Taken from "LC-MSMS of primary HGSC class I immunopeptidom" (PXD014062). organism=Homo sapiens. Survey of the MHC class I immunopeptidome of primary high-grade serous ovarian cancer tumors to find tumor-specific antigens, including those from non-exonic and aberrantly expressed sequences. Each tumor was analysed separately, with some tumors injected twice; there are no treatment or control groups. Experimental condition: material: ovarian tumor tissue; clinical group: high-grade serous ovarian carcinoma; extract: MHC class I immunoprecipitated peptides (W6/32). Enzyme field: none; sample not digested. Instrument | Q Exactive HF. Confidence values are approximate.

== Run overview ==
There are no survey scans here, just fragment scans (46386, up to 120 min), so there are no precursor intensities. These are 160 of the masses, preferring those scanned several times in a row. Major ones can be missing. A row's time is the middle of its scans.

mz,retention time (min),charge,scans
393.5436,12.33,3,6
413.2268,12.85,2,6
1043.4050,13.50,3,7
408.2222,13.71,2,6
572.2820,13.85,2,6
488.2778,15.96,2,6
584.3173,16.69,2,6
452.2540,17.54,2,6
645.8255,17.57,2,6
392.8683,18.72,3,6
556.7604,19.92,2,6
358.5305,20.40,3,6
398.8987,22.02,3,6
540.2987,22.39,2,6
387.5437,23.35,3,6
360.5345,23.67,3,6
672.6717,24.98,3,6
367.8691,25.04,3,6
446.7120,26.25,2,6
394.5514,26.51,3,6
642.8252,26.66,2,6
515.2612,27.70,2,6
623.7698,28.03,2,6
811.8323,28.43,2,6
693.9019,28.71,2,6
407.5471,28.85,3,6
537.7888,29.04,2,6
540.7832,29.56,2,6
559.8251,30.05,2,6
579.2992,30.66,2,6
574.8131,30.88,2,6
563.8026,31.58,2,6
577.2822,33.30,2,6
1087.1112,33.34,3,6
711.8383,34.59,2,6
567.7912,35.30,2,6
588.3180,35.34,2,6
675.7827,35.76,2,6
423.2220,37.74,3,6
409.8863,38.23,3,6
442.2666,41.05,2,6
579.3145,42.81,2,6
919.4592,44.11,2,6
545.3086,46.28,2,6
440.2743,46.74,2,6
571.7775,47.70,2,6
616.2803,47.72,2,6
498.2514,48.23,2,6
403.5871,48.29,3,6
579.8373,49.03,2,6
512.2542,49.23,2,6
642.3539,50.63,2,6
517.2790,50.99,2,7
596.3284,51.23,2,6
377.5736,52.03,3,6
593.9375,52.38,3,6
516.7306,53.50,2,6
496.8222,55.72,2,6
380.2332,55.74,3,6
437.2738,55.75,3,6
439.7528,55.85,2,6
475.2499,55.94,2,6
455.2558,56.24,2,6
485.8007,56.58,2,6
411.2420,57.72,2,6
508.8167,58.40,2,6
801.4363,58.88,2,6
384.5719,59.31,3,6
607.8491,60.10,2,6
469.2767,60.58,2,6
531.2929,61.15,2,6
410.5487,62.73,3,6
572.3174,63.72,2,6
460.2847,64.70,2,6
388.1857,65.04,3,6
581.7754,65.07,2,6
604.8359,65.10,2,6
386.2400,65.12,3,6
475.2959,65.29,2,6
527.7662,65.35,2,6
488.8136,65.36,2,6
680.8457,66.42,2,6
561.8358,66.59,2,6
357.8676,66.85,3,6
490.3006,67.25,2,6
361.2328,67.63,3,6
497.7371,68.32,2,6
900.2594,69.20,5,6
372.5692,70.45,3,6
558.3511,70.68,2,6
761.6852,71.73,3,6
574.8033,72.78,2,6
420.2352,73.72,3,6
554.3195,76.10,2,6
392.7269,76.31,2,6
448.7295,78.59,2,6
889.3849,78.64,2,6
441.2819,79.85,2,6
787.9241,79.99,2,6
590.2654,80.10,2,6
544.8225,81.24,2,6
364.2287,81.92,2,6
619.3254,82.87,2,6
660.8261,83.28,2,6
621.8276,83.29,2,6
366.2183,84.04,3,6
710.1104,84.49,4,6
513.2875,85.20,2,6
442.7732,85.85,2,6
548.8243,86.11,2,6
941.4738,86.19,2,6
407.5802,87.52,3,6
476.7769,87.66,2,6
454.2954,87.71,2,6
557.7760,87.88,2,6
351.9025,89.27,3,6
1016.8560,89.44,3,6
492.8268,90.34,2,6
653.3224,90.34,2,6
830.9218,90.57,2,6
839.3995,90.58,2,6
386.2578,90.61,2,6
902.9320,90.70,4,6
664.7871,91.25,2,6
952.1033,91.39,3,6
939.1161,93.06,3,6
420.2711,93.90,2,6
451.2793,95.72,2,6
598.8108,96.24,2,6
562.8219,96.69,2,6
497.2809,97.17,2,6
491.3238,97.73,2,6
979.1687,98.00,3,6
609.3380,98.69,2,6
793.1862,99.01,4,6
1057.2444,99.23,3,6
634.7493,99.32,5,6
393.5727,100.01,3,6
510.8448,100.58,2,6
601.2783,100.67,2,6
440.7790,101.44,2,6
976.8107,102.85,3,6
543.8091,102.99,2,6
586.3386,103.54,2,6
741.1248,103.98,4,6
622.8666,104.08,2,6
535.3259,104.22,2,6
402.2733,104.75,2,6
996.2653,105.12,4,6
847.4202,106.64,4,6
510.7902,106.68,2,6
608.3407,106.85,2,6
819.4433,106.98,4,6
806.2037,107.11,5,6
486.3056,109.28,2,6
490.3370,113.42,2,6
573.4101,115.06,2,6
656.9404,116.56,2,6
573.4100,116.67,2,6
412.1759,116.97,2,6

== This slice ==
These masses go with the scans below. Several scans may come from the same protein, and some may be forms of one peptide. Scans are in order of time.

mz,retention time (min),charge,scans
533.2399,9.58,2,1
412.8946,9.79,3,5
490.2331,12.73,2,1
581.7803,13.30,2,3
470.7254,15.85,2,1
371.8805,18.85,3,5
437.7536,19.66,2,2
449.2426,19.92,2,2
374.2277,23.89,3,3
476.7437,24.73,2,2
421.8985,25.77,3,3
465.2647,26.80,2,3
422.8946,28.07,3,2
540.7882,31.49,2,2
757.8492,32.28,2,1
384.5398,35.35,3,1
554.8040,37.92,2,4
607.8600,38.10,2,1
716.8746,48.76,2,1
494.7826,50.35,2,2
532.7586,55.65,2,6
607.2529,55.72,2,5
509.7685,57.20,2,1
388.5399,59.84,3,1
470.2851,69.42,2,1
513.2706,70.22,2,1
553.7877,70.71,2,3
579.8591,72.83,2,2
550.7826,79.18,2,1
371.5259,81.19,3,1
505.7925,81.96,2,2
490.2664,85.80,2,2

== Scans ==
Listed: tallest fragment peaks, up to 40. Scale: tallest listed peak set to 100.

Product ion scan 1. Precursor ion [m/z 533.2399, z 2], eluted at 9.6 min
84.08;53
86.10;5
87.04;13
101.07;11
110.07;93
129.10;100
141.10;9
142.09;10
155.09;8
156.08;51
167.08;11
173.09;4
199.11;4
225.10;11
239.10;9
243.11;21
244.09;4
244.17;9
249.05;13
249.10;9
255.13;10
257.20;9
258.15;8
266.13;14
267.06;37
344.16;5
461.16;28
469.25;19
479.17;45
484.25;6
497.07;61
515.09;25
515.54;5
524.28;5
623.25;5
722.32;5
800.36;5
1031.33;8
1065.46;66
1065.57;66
Peptide candidates:
#1 HQNENVTSH | firm, 99%
Fragment matches:
y1: 156.08
y2: 243.11
y3: 344.16
y7: 800.36
b2: 266.13
b5: 623.25
b6: 722.32
y2-H2O: 225.10
b2-NH3: 249.10
immonium Q: 101.07
immonium H: 110.07

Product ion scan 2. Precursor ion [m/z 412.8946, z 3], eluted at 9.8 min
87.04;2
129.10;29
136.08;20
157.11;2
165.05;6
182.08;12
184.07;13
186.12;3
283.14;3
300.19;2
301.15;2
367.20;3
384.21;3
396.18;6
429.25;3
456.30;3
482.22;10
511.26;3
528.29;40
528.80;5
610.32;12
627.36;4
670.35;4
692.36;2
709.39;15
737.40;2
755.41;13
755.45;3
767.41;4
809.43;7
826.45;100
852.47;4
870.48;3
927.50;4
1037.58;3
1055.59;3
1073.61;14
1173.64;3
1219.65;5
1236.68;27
Peptide candidates:
#1 RQKDVKDGKY | firm, 99%
Fragment matches:
y1: 182.08
y3: 367.20
y4: 482.22
y5: 610.32
y6: 709.39
b4: 528.29
b5: 627.36
b6: 755.45
b7: 870.48
b8: 927.50
b9: 1055.59
y6-NH3: 692.36
b4-NH3: 511.26
b7-H2O: 852.47
b9-H2O: 1037.58
int KDG: 301.15
int KDGK: 429.25
immonium Y: 136.08

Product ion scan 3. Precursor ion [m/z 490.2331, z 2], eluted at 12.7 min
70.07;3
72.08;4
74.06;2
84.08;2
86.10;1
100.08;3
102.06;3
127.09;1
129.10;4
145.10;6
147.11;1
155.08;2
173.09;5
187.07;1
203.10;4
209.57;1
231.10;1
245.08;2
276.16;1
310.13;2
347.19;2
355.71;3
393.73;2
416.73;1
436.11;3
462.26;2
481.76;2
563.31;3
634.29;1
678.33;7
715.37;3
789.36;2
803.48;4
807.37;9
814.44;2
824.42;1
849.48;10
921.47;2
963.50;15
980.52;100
Peptide candidates:
#1 ATEDTSVEK | firm, 99%
Fragment matches:
y1: 147.11
y2: 276.16
y4: 462.26
y5: 563.31
y6: 678.33
y7: 807.37
b2: 173.09
y1-H2O: 129.10
y7-H2O: 789.36
b2-H2O: 155.08
a2: 145.10
immonium V: 72.08
immonium T: 74.06
immonium K-NH3: 84.08
immonium E: 102.06

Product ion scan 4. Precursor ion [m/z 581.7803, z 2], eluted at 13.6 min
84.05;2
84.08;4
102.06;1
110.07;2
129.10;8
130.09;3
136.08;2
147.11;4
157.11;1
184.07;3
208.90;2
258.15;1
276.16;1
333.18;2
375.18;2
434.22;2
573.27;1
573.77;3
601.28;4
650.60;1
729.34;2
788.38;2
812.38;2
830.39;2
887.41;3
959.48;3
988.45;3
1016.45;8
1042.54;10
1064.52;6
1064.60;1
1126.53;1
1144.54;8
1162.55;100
Peptide candidates:
#1 RSMPEQTGEK | firm, 99%
Fragment matches:
y1: 147.11
y2: 276.16
y3: 333.18
y4: 434.22
y7: 788.38
b3: 375.18
b5: 601.28
b6: 729.34
b7: 830.39
b8: 887.41
b9: 1016.45
y1-H2O: 129.10
y1-NH3: 130.09
y2-H2O: 258.15
y9-H2O: 988.45
b7-H2O: 812.38
precursor-NH3^2: 573.27
precursor: 1162.55
immonium E-H2O: 84.05
immonium K-NH3: 84.08
immonium E: 102.06

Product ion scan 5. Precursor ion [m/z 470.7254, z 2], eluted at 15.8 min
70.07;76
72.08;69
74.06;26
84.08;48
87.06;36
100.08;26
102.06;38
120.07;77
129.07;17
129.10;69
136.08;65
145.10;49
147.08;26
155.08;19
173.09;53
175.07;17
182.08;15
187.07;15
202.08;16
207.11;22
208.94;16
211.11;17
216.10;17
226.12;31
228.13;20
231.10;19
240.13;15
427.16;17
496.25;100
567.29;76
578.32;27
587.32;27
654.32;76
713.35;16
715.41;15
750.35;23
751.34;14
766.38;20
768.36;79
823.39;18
Peptide candidates:
#1 ATNSAGTRY | good, 90%
Fragment matches:
y1: 182.08
y4: 496.25
y5: 567.29
y6: 654.32
y7: 768.36
b2: 173.09
y7-H2O: 750.35
y7-NH3: 751.34
b2-H2O: 155.08
a2: 145.10
int SAG: 216.10
immonium T: 74.06
immonium N: 87.06
immonium Y: 136.08

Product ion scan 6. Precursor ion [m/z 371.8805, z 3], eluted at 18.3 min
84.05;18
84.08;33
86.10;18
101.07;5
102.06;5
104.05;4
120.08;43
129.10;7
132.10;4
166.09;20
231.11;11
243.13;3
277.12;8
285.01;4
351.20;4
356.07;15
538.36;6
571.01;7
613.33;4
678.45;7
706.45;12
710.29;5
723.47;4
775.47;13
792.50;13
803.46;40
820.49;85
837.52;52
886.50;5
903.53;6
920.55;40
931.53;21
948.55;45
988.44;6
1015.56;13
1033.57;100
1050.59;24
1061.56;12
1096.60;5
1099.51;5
Peptide candidates:
#1 RPKRPANQF | firm, 99%
Fragment matches:
y1: 166.09
b4: 538.36
b6: 706.45
b7: 820.49
b8: 948.55
y2-NH3: 277.12
b7-NH3: 803.46
b8-NH3: 931.53
a6: 678.45
a7: 792.50
a8: 920.55
immonium Q-NH3: 84.05
immonium K-NH3: 84.08
immonium Q: 101.07
immonium F: 120.08

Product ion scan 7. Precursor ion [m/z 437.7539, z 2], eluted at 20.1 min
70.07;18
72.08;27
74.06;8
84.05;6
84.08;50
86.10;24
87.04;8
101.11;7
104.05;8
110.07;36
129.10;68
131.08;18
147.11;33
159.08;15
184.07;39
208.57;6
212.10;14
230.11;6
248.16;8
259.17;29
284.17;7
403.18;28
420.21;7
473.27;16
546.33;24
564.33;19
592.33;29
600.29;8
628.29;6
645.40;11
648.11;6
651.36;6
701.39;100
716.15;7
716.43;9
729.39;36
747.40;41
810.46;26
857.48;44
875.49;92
Peptide candidates:
#1 ASAVTQVAK | firm, 99%
Fragment matches:
y1: 147.11
y5: 546.33
y6: 645.40
y7: 716.43
b2: 159.08
b3: 230.11
y1-H2O: 129.10
b3-H2O: 212.10
a2: 131.08
immonium V: 72.08
immonium T: 74.06
immonium Q-NH3: 84.05
immonium K-NH3: 84.08
immonium K: 101.11

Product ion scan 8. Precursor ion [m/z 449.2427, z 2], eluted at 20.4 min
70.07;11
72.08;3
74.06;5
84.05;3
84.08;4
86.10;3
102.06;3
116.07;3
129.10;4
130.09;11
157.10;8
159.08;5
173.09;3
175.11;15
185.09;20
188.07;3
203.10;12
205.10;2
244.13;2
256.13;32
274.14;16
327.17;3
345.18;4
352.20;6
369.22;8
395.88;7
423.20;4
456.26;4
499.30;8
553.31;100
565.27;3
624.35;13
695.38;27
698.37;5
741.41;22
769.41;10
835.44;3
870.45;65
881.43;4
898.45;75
Peptide candidates:
#1 TTAAPSPPR | firm, 99%
Fragment matches:
y3: 369.22
y4: 456.26
y5: 553.31
y6: 624.35
y7: 695.38
b2: 203.10
b3: 274.14
b4: 345.18
y3-NH3: 352.20
b2-H2O: 185.09
b3-H2O: 256.13
b4-H2O: 327.17
a1: 74.06
a2: 175.11
int TA: 173.09
int TAA: 244.13
immonium P: 70.07

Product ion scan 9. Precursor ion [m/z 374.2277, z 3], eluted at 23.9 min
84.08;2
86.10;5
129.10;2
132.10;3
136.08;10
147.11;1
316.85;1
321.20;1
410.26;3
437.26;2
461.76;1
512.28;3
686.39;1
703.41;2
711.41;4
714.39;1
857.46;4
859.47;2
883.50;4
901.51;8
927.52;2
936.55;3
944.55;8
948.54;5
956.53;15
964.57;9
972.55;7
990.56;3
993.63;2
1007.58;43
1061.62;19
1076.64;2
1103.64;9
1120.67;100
Peptide candidates:
#1 RPRPGRPTAL | good, 90%
Fragment matches:
y1: 132.10
y7: 711.41
y9: 964.57
b3: 410.26
b6-NH3: 703.41
b8-NH3: 901.51
b9-NH3: 972.55
precursor: 1120.67
immonium L/I: 86.10

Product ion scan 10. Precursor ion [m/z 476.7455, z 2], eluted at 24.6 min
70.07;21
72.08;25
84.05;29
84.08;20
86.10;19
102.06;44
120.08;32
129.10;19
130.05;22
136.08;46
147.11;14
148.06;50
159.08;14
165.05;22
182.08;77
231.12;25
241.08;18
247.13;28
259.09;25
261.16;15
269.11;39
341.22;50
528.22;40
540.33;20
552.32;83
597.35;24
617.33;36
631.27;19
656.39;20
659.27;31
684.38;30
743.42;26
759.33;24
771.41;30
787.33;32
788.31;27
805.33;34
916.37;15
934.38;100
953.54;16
Peptide candidates:
#1 ALRAQGSSY | good, 85%
#2 KGRTPGSSY | speculative, 15%
Another sequence also explains some of the peaks.
Fragment matches (top candidate):
y1: 182.08
y2: 269.11
b5: 540.33
b6: 597.35
b7: 684.38
b8: 771.41
a7: 656.39
a8: 743.42
immonium Q-NH3: 84.05
immonium L/I: 86.10
immonium Y: 136.08

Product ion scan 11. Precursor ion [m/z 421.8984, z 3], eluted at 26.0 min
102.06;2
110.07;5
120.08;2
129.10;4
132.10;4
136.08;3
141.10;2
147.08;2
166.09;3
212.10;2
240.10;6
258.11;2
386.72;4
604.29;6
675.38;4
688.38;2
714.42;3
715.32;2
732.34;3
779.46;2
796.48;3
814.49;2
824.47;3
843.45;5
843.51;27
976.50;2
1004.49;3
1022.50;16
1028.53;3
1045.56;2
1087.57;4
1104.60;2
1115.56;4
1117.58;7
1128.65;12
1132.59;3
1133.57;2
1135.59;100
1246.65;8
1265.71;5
Peptide candidates:
#1 KPRSQRYESL | good, 90%
Fragment matches:
y1: 132.10
y9: 1135.59
b8: 1045.56
b9: 1132.59
y9-H2O: 1117.58
b8-NH3: 1028.53
b9-NH3: 1115.56
a9: 1104.60
immonium E: 102.06
immonium Y: 136.08

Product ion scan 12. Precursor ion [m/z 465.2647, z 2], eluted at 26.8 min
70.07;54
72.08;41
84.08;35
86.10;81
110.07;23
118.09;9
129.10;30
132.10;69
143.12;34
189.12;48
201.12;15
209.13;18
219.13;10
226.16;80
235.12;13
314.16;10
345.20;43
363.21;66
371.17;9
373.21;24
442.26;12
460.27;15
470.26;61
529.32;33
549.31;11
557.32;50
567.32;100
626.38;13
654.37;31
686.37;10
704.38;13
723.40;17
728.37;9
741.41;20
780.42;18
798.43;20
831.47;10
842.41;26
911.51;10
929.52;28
Peptide candidates:
#1 KPHPPPSGL | firm, 98%
Fragment matches:
y1: 132.10
y2: 189.12
y4: 373.21
y5: 470.26
y6: 567.32
y7: 704.38
b2: 226.16
b3: 363.21
b4: 460.27
b5: 557.32
b6: 654.37
b7: 741.41
b8: 798.43
y6-H2O: 549.31
y7-H2O: 686.37
b2-NH3: 209.13
b3-H2O: 345.20
b4-H2O: 442.26
b7-H2O: 723.40
b8-H2O: 780.42
a5: 529.32
a6: 626.38
precursor: 929.52
int PH: 235.12
immonium P: 70.07
immonium K-NH3: 84.08
immonium L/I: 86.10
immonium H: 110.07

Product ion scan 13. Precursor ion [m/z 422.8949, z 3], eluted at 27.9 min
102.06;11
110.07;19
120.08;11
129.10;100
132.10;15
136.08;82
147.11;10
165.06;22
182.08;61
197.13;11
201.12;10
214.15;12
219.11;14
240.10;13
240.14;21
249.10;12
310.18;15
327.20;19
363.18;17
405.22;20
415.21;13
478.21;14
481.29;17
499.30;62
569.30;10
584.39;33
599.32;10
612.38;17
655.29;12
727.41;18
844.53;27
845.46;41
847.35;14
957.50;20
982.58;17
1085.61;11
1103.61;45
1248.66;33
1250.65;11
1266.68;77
Peptide candidates:
#1 RVKDLDTEKY | firm, 99%
Fragment matches:
y1: 182.08
y2: 310.18
y5: 655.29
b4: 499.30
b5: 612.38
b6: 727.41
b8: 957.50
b9: 1085.61
b4-H2O: 481.29
a5: 584.39
precursor: 1266.68
immonium E: 102.06
immonium Y: 136.08

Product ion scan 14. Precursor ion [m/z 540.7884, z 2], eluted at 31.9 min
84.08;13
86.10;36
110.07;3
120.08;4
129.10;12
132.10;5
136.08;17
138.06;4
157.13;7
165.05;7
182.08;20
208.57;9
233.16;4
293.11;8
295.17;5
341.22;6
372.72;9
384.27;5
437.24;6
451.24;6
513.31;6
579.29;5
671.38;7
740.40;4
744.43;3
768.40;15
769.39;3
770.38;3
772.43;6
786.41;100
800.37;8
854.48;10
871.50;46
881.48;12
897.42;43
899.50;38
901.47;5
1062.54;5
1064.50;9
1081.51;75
Peptide candidates:
#1 RVKETGDLY | firm, 99%
Fragment matches:
y1: 182.08
y2: 295.17
b3: 384.27
b4: 513.31
b6: 671.38
b7: 786.41
b8: 899.50
b7-H2O: 768.40
b7-NH3: 769.39
b8-H2O: 881.48
a8: 871.50
immonium K-NH3: 84.08
immonium L/I: 86.10
immonium Y: 136.08

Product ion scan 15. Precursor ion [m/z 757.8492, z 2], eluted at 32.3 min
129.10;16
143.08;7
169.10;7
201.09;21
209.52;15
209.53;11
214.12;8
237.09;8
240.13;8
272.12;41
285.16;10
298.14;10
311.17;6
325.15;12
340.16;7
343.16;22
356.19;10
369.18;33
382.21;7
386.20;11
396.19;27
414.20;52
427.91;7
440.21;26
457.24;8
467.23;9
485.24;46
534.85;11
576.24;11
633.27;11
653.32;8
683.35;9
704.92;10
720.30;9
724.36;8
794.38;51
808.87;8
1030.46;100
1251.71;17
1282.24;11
Peptide candidates:
#1 AEAAAAPAAASGPNQMS | firm, 99%
Fragment matches:
y2: 237.09
y5: 576.24
y6: 633.27
y7: 720.30
y11: 1030.46
b2: 201.09
b3: 272.12
b4: 343.16
b5: 414.20
b6: 485.24
b8: 653.32
b4-H2O: 325.15
b5-H2O: 396.19
b6-H2O: 467.23
a5: 386.20
a6: 457.24
int AA: 143.08
int AP: 169.10
int AAA: 214.12
int AAP: 240.13
int AAAA: 285.16
int AAAP: 311.17
int PNQ: 340.16

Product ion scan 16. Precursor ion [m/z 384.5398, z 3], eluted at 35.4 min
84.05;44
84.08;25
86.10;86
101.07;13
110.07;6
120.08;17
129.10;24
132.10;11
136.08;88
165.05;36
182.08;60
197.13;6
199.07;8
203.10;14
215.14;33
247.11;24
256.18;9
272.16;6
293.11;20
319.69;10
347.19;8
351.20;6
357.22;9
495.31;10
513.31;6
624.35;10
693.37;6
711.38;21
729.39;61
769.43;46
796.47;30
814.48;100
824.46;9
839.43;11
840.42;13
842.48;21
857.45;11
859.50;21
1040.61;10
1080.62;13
Peptide candidates:
#1 RVKESEIQY | firm, 99%
Fragment matches:
y1: 182.08
b2: 256.18
b4: 513.31
b6: 729.39
b7: 842.48
y2-NH3: 293.11
b4-H2O: 495.31
b6-H2O: 711.38
b7-H2O: 824.46
a7: 814.48
immonium E-H2O: 84.05
immonium K-NH3: 84.08
immonium L/I: 86.10
immonium Q: 101.07
immonium Y: 136.08

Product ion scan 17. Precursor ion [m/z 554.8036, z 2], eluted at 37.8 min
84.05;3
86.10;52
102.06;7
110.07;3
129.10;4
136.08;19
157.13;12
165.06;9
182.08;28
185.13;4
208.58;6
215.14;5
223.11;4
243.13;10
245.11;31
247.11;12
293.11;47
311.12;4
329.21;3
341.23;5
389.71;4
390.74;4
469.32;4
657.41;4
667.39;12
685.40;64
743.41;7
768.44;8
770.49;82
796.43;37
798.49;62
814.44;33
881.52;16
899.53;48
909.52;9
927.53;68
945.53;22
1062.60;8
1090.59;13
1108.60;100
Peptide candidates:
#1 ALRKSEIEY | firm, 99%
Fragment matches:
y1: 182.08
y2: 311.12
b2: 185.13
b3: 341.23
b4: 469.32
b6: 685.40
b7: 798.49
b8: 927.53
y2-H2O: 293.11
b6-H2O: 667.39
b7-H2O^2: 390.74
b8-H2O: 909.52
a2: 157.13
a6: 657.41
a7: 770.49
a8: 899.53
precursor: 1108.60
int EI-CO: 215.14
int EI: 243.13
immonium E-H2O: 84.05
immonium L/I: 86.10
immonium E: 102.06
immonium Y: 136.08

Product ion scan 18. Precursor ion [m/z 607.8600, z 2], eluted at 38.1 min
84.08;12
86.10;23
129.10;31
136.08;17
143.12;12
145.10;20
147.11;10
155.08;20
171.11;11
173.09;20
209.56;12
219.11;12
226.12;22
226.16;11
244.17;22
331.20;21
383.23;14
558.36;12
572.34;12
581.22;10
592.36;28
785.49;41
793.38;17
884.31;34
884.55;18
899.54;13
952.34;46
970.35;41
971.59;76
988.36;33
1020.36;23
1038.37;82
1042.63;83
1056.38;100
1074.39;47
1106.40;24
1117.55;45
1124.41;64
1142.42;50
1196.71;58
Peptide candidates:
#1 ATASVNLKVSPK | firm, 99%
Fragment matches:
y1: 147.11
y2: 244.17
y3: 331.20
y5: 558.36
y7: 785.49
y8: 884.55
y9: 971.59
y10: 1042.63
y11^2: 572.34
b2: 173.09
y1-H2O: 129.10
y2-H2O: 226.16
b2-H2O: 155.08
b3-H2O: 226.12
a2: 145.10
immonium K-NH3: 84.08
immonium L/I: 86.10

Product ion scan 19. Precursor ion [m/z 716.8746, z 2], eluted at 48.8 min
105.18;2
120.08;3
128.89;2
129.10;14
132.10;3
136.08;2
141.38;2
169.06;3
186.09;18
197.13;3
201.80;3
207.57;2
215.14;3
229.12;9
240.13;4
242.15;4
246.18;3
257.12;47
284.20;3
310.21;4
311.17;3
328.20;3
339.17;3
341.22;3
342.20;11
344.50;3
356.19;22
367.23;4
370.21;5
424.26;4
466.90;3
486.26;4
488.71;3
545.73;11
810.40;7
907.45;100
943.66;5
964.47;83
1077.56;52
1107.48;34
Peptide candidates:
#1 GQAVIGPPGSGKTTY | good, 90%
Fragment matches:
y8: 810.40
y9: 907.45
y10: 964.47
y11: 1077.56
b2: 186.09
b3: 257.12
b4: 356.19
b2-NH3: 169.06
b4-NH3: 339.17
a4: 328.20
int AVI: 284.20
int AVIG: 341.22
int VIGP: 367.23
immonium Y: 136.08

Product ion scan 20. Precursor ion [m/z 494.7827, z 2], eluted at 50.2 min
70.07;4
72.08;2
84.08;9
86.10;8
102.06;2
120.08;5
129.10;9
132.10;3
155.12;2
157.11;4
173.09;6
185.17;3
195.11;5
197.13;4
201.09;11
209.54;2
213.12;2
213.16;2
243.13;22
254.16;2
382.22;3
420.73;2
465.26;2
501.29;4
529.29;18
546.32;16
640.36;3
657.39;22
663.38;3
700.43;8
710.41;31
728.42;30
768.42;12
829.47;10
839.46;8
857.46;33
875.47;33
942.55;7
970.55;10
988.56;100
Peptide candidates:
#1 RPGAFKAEL | firm, 99%
Fragment matches:
y1: 132.10
b2: 254.16
b4: 382.22
b5: 529.29
b6: 657.39
b7: 728.42
y2-H2O: 243.13
b6-NH3: 640.36
b7-H2O: 710.41
b8-H2O: 839.46
a5: 501.29
a7: 700.43
precursor: 988.56
int AE-CO: 173.09
int AE: 201.09
immonium P: 70.07
immonium K-NH3: 84.08
immonium L/I: 86.10
immonium E: 102.06
immonium F: 120.08

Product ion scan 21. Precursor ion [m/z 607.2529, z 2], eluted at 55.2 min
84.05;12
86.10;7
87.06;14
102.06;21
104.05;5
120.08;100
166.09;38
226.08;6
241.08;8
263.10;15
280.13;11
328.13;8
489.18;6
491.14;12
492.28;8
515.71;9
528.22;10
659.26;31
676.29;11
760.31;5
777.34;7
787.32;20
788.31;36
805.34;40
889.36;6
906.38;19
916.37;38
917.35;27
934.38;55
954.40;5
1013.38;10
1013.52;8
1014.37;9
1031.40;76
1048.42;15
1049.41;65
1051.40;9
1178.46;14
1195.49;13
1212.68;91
Peptide candidates:
#1 QMREMEENF | firm, 99%
Fragment matches:
y1: 166.09
y2: 280.13
y7: 954.40
b5: 676.29
b6: 805.34
b7: 934.38
b8: 1048.42
y2-NH3: 263.10
b4-NH3: 528.22
b5-NH3: 659.26
b6-H2O: 787.32
b6-NH3: 788.31
b7-H2O: 916.37
b7-NH3: 917.35
b8-NH3: 1031.40
b8-H2O^2: 515.71
a6: 777.34
a7: 906.38
immonium E-H2O: 84.05
immonium N: 87.06
immonium E: 102.06
immonium M: 104.05
immonium F: 120.08

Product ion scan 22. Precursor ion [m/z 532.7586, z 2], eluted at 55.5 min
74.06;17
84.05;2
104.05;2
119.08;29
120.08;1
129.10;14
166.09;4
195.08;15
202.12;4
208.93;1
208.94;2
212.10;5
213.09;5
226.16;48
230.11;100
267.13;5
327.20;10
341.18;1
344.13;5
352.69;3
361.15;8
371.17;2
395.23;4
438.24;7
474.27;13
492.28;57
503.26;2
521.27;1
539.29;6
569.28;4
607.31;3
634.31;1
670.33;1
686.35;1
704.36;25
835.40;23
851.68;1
Peptide candidates:
#1 TQMPDPKTF | firm, 99%
Fragment matches:
y1: 166.09
y2: 267.13
y3: 395.23
y4: 492.28
y5: 607.31
y6: 704.36
y6^2: 352.69
y7: 835.40
b2: 230.11
b3: 361.15
y4-H2O: 474.27
y6-H2O: 686.35
b2-H2O: 212.10
b2-NH3: 213.09
b3-NH3: 344.13
a1: 74.06
a2: 202.12
int PK: 226.16
int PKT: 327.20
int DPK: 341.18
int PDPK: 438.24
int PDPKT: 539.29
immonium Q-NH3: 84.05
immonium M: 104.05
immonium F: 120.08

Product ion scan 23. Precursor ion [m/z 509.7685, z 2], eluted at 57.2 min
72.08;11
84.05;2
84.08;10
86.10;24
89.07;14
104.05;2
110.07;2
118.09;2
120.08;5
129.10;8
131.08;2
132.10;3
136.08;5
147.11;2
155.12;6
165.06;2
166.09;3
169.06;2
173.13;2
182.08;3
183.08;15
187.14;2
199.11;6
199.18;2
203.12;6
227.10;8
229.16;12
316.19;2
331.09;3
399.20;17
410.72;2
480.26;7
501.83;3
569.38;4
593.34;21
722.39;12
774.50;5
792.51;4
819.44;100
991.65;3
Peptide candidates:
#1 AQPEISRAF | good, 95%
Fragment matches:
y1: 166.09
y4: 480.26
y5: 593.34
y6: 722.39
y7: 819.44
b2-NH3: 183.08
int PE-CO: 199.11
int PE: 227.10
immonium E-H2O: 84.05
immonium L/I: 86.10
immonium F: 120.08

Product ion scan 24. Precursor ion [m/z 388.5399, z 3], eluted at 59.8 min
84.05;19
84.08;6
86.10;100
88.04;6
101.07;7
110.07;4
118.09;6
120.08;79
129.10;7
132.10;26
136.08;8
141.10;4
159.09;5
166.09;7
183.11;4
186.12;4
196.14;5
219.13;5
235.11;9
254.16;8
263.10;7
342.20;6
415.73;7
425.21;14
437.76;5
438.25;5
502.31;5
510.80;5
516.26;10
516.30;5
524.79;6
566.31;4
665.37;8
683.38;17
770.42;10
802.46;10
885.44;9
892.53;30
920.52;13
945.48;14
Peptide candidates:
#1 RPKSVDFDSL | firm, 99%
Fragment matches:
y1: 132.10
y2: 219.13
b2: 254.16
b6: 683.38
b6^2: 342.20
b7^2: 415.73
b8: 945.48
b6-H2O: 665.37
int DF-CO: 235.11
int DF: 263.10
immonium K-NH3: 84.08
immonium L/I: 86.10
immonium D: 88.04
immonium F: 120.08

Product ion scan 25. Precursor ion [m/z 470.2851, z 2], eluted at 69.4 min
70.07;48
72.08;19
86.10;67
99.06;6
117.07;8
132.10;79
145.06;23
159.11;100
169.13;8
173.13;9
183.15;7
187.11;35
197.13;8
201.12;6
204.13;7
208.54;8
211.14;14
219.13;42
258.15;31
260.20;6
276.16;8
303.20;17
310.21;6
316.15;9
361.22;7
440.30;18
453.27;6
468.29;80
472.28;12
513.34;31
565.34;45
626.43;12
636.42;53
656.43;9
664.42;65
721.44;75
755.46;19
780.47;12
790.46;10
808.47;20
Peptide candidates:
#1 RPTLPVGSL | firm, 99%
Fragment matches:
y1: 132.10
y2: 219.13
y3: 276.16
y5: 472.28
b4: 468.29
b5: 565.34
b6: 664.42
b7: 721.44
b7^2: 361.22
b8: 808.47
y2-H2O: 201.12
y3-H2O: 258.15
b8-H2O: 790.46
a4: 440.30
a6: 636.42
a8: 780.47
int GS-CO: 117.07
int GS: 145.06
int PV-CO: 169.13
int LP-CO: 183.15
int PV: 197.13
int LP: 211.14
int LPV: 310.21
immonium P: 70.07
immonium V: 72.08
immonium L/I: 86.10

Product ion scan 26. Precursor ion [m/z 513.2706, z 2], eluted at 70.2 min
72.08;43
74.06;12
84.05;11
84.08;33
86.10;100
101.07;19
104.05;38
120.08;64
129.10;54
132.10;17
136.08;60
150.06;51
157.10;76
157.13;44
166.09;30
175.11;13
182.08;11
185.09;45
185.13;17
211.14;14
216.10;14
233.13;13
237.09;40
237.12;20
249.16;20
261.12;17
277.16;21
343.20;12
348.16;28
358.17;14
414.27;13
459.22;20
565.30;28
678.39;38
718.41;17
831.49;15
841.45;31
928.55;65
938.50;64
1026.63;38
Peptide candidates:
#1 SPYLKSLSM | firm, 99%
Fragment matches:
y1: 150.06
y2: 237.09
y5: 565.30
y6: 678.39
y7: 841.45
y8: 938.50
b2: 185.09
b3: 348.16
a2: 157.10
int PY-CO: 233.13
int YL-CO: 249.16
int PY: 261.12
int YL: 277.16
immonium K-NH3: 84.08
immonium L/I: 86.10
immonium M: 104.05
immonium Y: 136.08

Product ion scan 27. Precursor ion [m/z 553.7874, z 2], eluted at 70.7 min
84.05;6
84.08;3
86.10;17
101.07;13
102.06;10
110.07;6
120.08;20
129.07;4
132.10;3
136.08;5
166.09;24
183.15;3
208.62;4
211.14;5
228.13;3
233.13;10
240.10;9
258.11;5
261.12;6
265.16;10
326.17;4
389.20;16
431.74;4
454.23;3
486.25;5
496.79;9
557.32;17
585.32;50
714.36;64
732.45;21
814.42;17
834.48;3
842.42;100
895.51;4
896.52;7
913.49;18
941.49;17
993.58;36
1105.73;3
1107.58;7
Peptide candidates:
#1 RTMPVEQVF | firm, 99%
Fragment matches:
y1: 166.09
y2: 265.16
b3: 389.20
b4: 486.25
b5: 585.32
b6: 714.36
b7: 842.42
b8: 941.49
a5: 557.32
a7: 814.42
a8: 913.49
int QV: 228.13
int EQ-H2O: 240.10
int EQ: 258.11
int PVE: 326.17
int PVEQ: 454.23
immonium E-H2O: 84.05
immonium Q: 101.07
immonium E: 102.06
immonium F: 120.08

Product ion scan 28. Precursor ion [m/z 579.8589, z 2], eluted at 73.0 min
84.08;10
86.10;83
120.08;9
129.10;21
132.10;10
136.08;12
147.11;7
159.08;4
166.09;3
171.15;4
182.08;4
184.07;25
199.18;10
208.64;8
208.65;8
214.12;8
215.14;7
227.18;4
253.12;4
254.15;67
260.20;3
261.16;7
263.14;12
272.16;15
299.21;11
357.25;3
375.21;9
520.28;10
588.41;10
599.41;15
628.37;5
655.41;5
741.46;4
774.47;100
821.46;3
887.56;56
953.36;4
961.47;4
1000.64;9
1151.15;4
Peptide candidates:
#1 GTLLGESLKLK | firm, 99%
Fragment matches:
y1: 147.11
y2: 260.20
y5: 588.41
y7: 774.47
y8: 887.56
y9: 1000.64
b2: 159.08
b3: 272.16
y1-H2O: 129.10
b3-H2O: 254.15
int LL-CO: 199.18
int TL: 215.14
int LL: 227.18
immonium K-NH3: 84.08
immonium L/I: 86.10

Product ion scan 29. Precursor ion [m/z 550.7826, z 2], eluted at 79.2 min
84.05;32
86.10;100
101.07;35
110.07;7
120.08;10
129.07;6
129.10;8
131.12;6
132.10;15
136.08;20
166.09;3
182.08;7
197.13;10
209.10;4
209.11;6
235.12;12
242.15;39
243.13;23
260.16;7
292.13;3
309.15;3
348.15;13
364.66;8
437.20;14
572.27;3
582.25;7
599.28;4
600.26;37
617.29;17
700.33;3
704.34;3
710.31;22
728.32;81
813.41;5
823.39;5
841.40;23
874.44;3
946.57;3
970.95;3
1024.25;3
Peptide candidates:
#1 HPMAYQLQL | firm, 99%
Fragment matches:
y1: 132.10
y2: 260.16
b2: 235.12
b4: 437.20
b5: 600.26
b6: 728.32
b6^2: 364.66
b7: 841.40
y2-H2O: 242.15
y2-NH3: 243.13
b3-H2O: 348.15
b5-H2O: 582.25
b6-H2O: 710.31
b7-H2O: 823.39
a5: 572.27
a6: 700.33
a7: 813.41
int YQ: 292.13
int PMAYQL: 704.34
immonium Q-NH3: 84.05
immonium L/I: 86.10
immonium Q: 101.07
immonium H: 110.07
immonium Y: 136.08

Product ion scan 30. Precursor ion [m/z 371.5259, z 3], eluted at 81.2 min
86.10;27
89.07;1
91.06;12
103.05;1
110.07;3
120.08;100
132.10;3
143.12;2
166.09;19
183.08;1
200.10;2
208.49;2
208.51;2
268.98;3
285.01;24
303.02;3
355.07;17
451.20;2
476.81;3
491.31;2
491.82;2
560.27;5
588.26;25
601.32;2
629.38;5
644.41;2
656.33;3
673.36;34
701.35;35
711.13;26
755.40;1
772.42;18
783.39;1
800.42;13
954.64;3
Peptide candidates:
#1 AQNHHLVFF | firm, 99%
Fragment matches:
y1: 166.09
b2: 200.10
b4: 451.20
b5: 588.26
b6: 701.35
b7: 800.42
b2-NH3: 183.08
b7-NH3: 783.39
a5: 560.27
a6: 673.36
a7: 772.42
immonium L/I: 86.10
immonium H: 110.07
immonium F: 120.08

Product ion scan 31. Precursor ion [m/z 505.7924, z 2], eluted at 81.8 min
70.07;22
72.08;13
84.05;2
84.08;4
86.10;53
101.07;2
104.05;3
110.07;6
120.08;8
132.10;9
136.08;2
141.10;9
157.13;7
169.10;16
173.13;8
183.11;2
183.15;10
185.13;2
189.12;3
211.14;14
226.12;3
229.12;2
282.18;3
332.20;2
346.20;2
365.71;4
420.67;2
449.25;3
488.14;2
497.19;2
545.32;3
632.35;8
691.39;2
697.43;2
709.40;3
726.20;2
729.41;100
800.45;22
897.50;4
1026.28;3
Peptide candidates:
#1 LPAPSWRAL | firm, 99%
Fragment matches:
y1: 132.10
y4: 545.32
y5: 632.35
y6: 729.41
y7: 800.45
y8: 897.50
y8^2: 449.25
b2: 211.14
b3: 282.18
y2-H2O: 185.13
a2: 183.15
int PA-CO: 141.10
int PA: 169.10
immonium P: 70.07
immonium L/I: 86.10

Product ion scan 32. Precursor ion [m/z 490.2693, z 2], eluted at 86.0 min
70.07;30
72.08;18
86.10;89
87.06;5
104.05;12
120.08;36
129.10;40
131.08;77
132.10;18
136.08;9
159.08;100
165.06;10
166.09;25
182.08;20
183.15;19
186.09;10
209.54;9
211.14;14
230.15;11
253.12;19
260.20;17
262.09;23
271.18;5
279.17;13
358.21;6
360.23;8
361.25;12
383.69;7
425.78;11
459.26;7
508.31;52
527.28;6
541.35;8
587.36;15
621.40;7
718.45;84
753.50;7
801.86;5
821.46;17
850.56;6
Peptide candidates:
#1 SACPIFTKI | firm, 99%
Fragment matches:
y1: 132.10
y2: 260.20
y3: 361.25
y4: 508.31
y5: 621.40
y6: 718.45
y7: 821.46
b2: 159.08
b3: 262.09
a2: 131.08
int PI-CO: 183.15
int PI: 211.14
int TK: 230.15
int PIF: 358.21
int PIFT: 459.26
int PIFTK: 587.36
immonium P: 70.07
immonium L/I: 86.10
immonium F: 120.08

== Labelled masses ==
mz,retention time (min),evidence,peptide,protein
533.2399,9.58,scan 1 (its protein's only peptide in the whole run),HQNENVTSH,N4BP2 (rests on one peptide)
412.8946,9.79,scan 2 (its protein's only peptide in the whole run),RQKDVKDGKY,RPS18 (rests on one peptide)
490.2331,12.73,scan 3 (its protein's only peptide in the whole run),ATEDTSVEK,UBAC1 (rests on one peptide)
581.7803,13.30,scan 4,RSMPEQTGEK,RPL30
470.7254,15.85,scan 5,ATNSAGTRY,PTPRF (or a close relative)
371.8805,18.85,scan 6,RPKRPANQF,CSNK2B
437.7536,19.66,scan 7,ASAVTQVAK,SCFD1
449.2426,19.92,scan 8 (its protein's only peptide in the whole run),TTAAPSPPR,FZD8 (rests on one peptide)
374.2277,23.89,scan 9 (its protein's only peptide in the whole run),RPRPGRPTAL,SH2D3A (rests on one peptide)
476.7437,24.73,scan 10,ALRAQGSSY,SLC15A3
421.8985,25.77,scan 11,KPRSQRYESL,RPL29
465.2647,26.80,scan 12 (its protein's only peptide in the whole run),KPHPPPSGL,HCFC2 (rests on one peptide)
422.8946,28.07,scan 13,RVKDLDTEKY,PLXND1
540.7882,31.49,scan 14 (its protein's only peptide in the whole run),RVKETGDLY,PRKCH (rests on one peptide)
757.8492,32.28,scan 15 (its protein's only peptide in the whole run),AEAAAAPAAASGPNQMS,ATP5F1D (rests on one peptide)
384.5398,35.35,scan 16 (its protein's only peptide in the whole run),RVKESEIQY,MPRIP (rests on one peptide)
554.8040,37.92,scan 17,ALRKSEIEY,RPL30
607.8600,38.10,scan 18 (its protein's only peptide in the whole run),ATASVNLKVSPK,PSIP1 (rests on one peptide)
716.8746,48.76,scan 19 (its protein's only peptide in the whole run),GQAVIGPPGSGKTTY,GPN2 (rests on one peptide)
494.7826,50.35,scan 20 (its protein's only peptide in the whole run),RPGAFKAEL,MYDGF (rests on one peptide)
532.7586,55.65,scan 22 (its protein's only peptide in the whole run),TQMPDPKTF,ZNF706 (rests on one peptide)
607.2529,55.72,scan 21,QMREMEENF,VIM
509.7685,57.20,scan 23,AQPEISRAF,URB1
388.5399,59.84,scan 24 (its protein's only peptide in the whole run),RPKSVDFDSL,CD2AP (rests on one peptide)
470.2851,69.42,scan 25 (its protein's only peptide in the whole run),RPTLPVGSL,CXCL16 (rests on one peptide)
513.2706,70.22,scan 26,SPYLKSLSM,HID1
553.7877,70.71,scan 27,RTMPVEQVF,PTPRF
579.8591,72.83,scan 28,GTLLGESLKLK,TIPRL
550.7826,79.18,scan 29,HPMAYQLQL,CSNK2B
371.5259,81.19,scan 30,AQNHHLVFF,HID1
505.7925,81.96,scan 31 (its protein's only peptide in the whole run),LPAPSWRAL,LRIG2 (rests on one peptide)
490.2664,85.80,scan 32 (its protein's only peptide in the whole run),SACPIFTKI,DEFB1 (rests on one peptide)

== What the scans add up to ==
- Scans 4 and 17: 2 peptides of Large ribosomal subunit protein eL30 (RPL30, P62888). These scans cover residues 54-62 and 106-115 of its 115 residues.
- Scans 5 and 27: 2 peptides of Receptor-type tyrosine-protein phosphatase F (PTPRF, P10586). These scans cover residues 209-217 and 1006-1014 of its 1907 residues. 1 of the peptides could also come from a close relative.
- Scans 6 and 29: 2 peptides of Casein kinase II subunit beta (CSNK2B, P67870). These scans cover residues 175-183 and 193-201 of its 215 residues.
- Scans 26 and 30: 2 peptides of Protein HID1 (HID1, Q8IV36). These scans cover residues 492-500 and 523-531 of its 788 residues.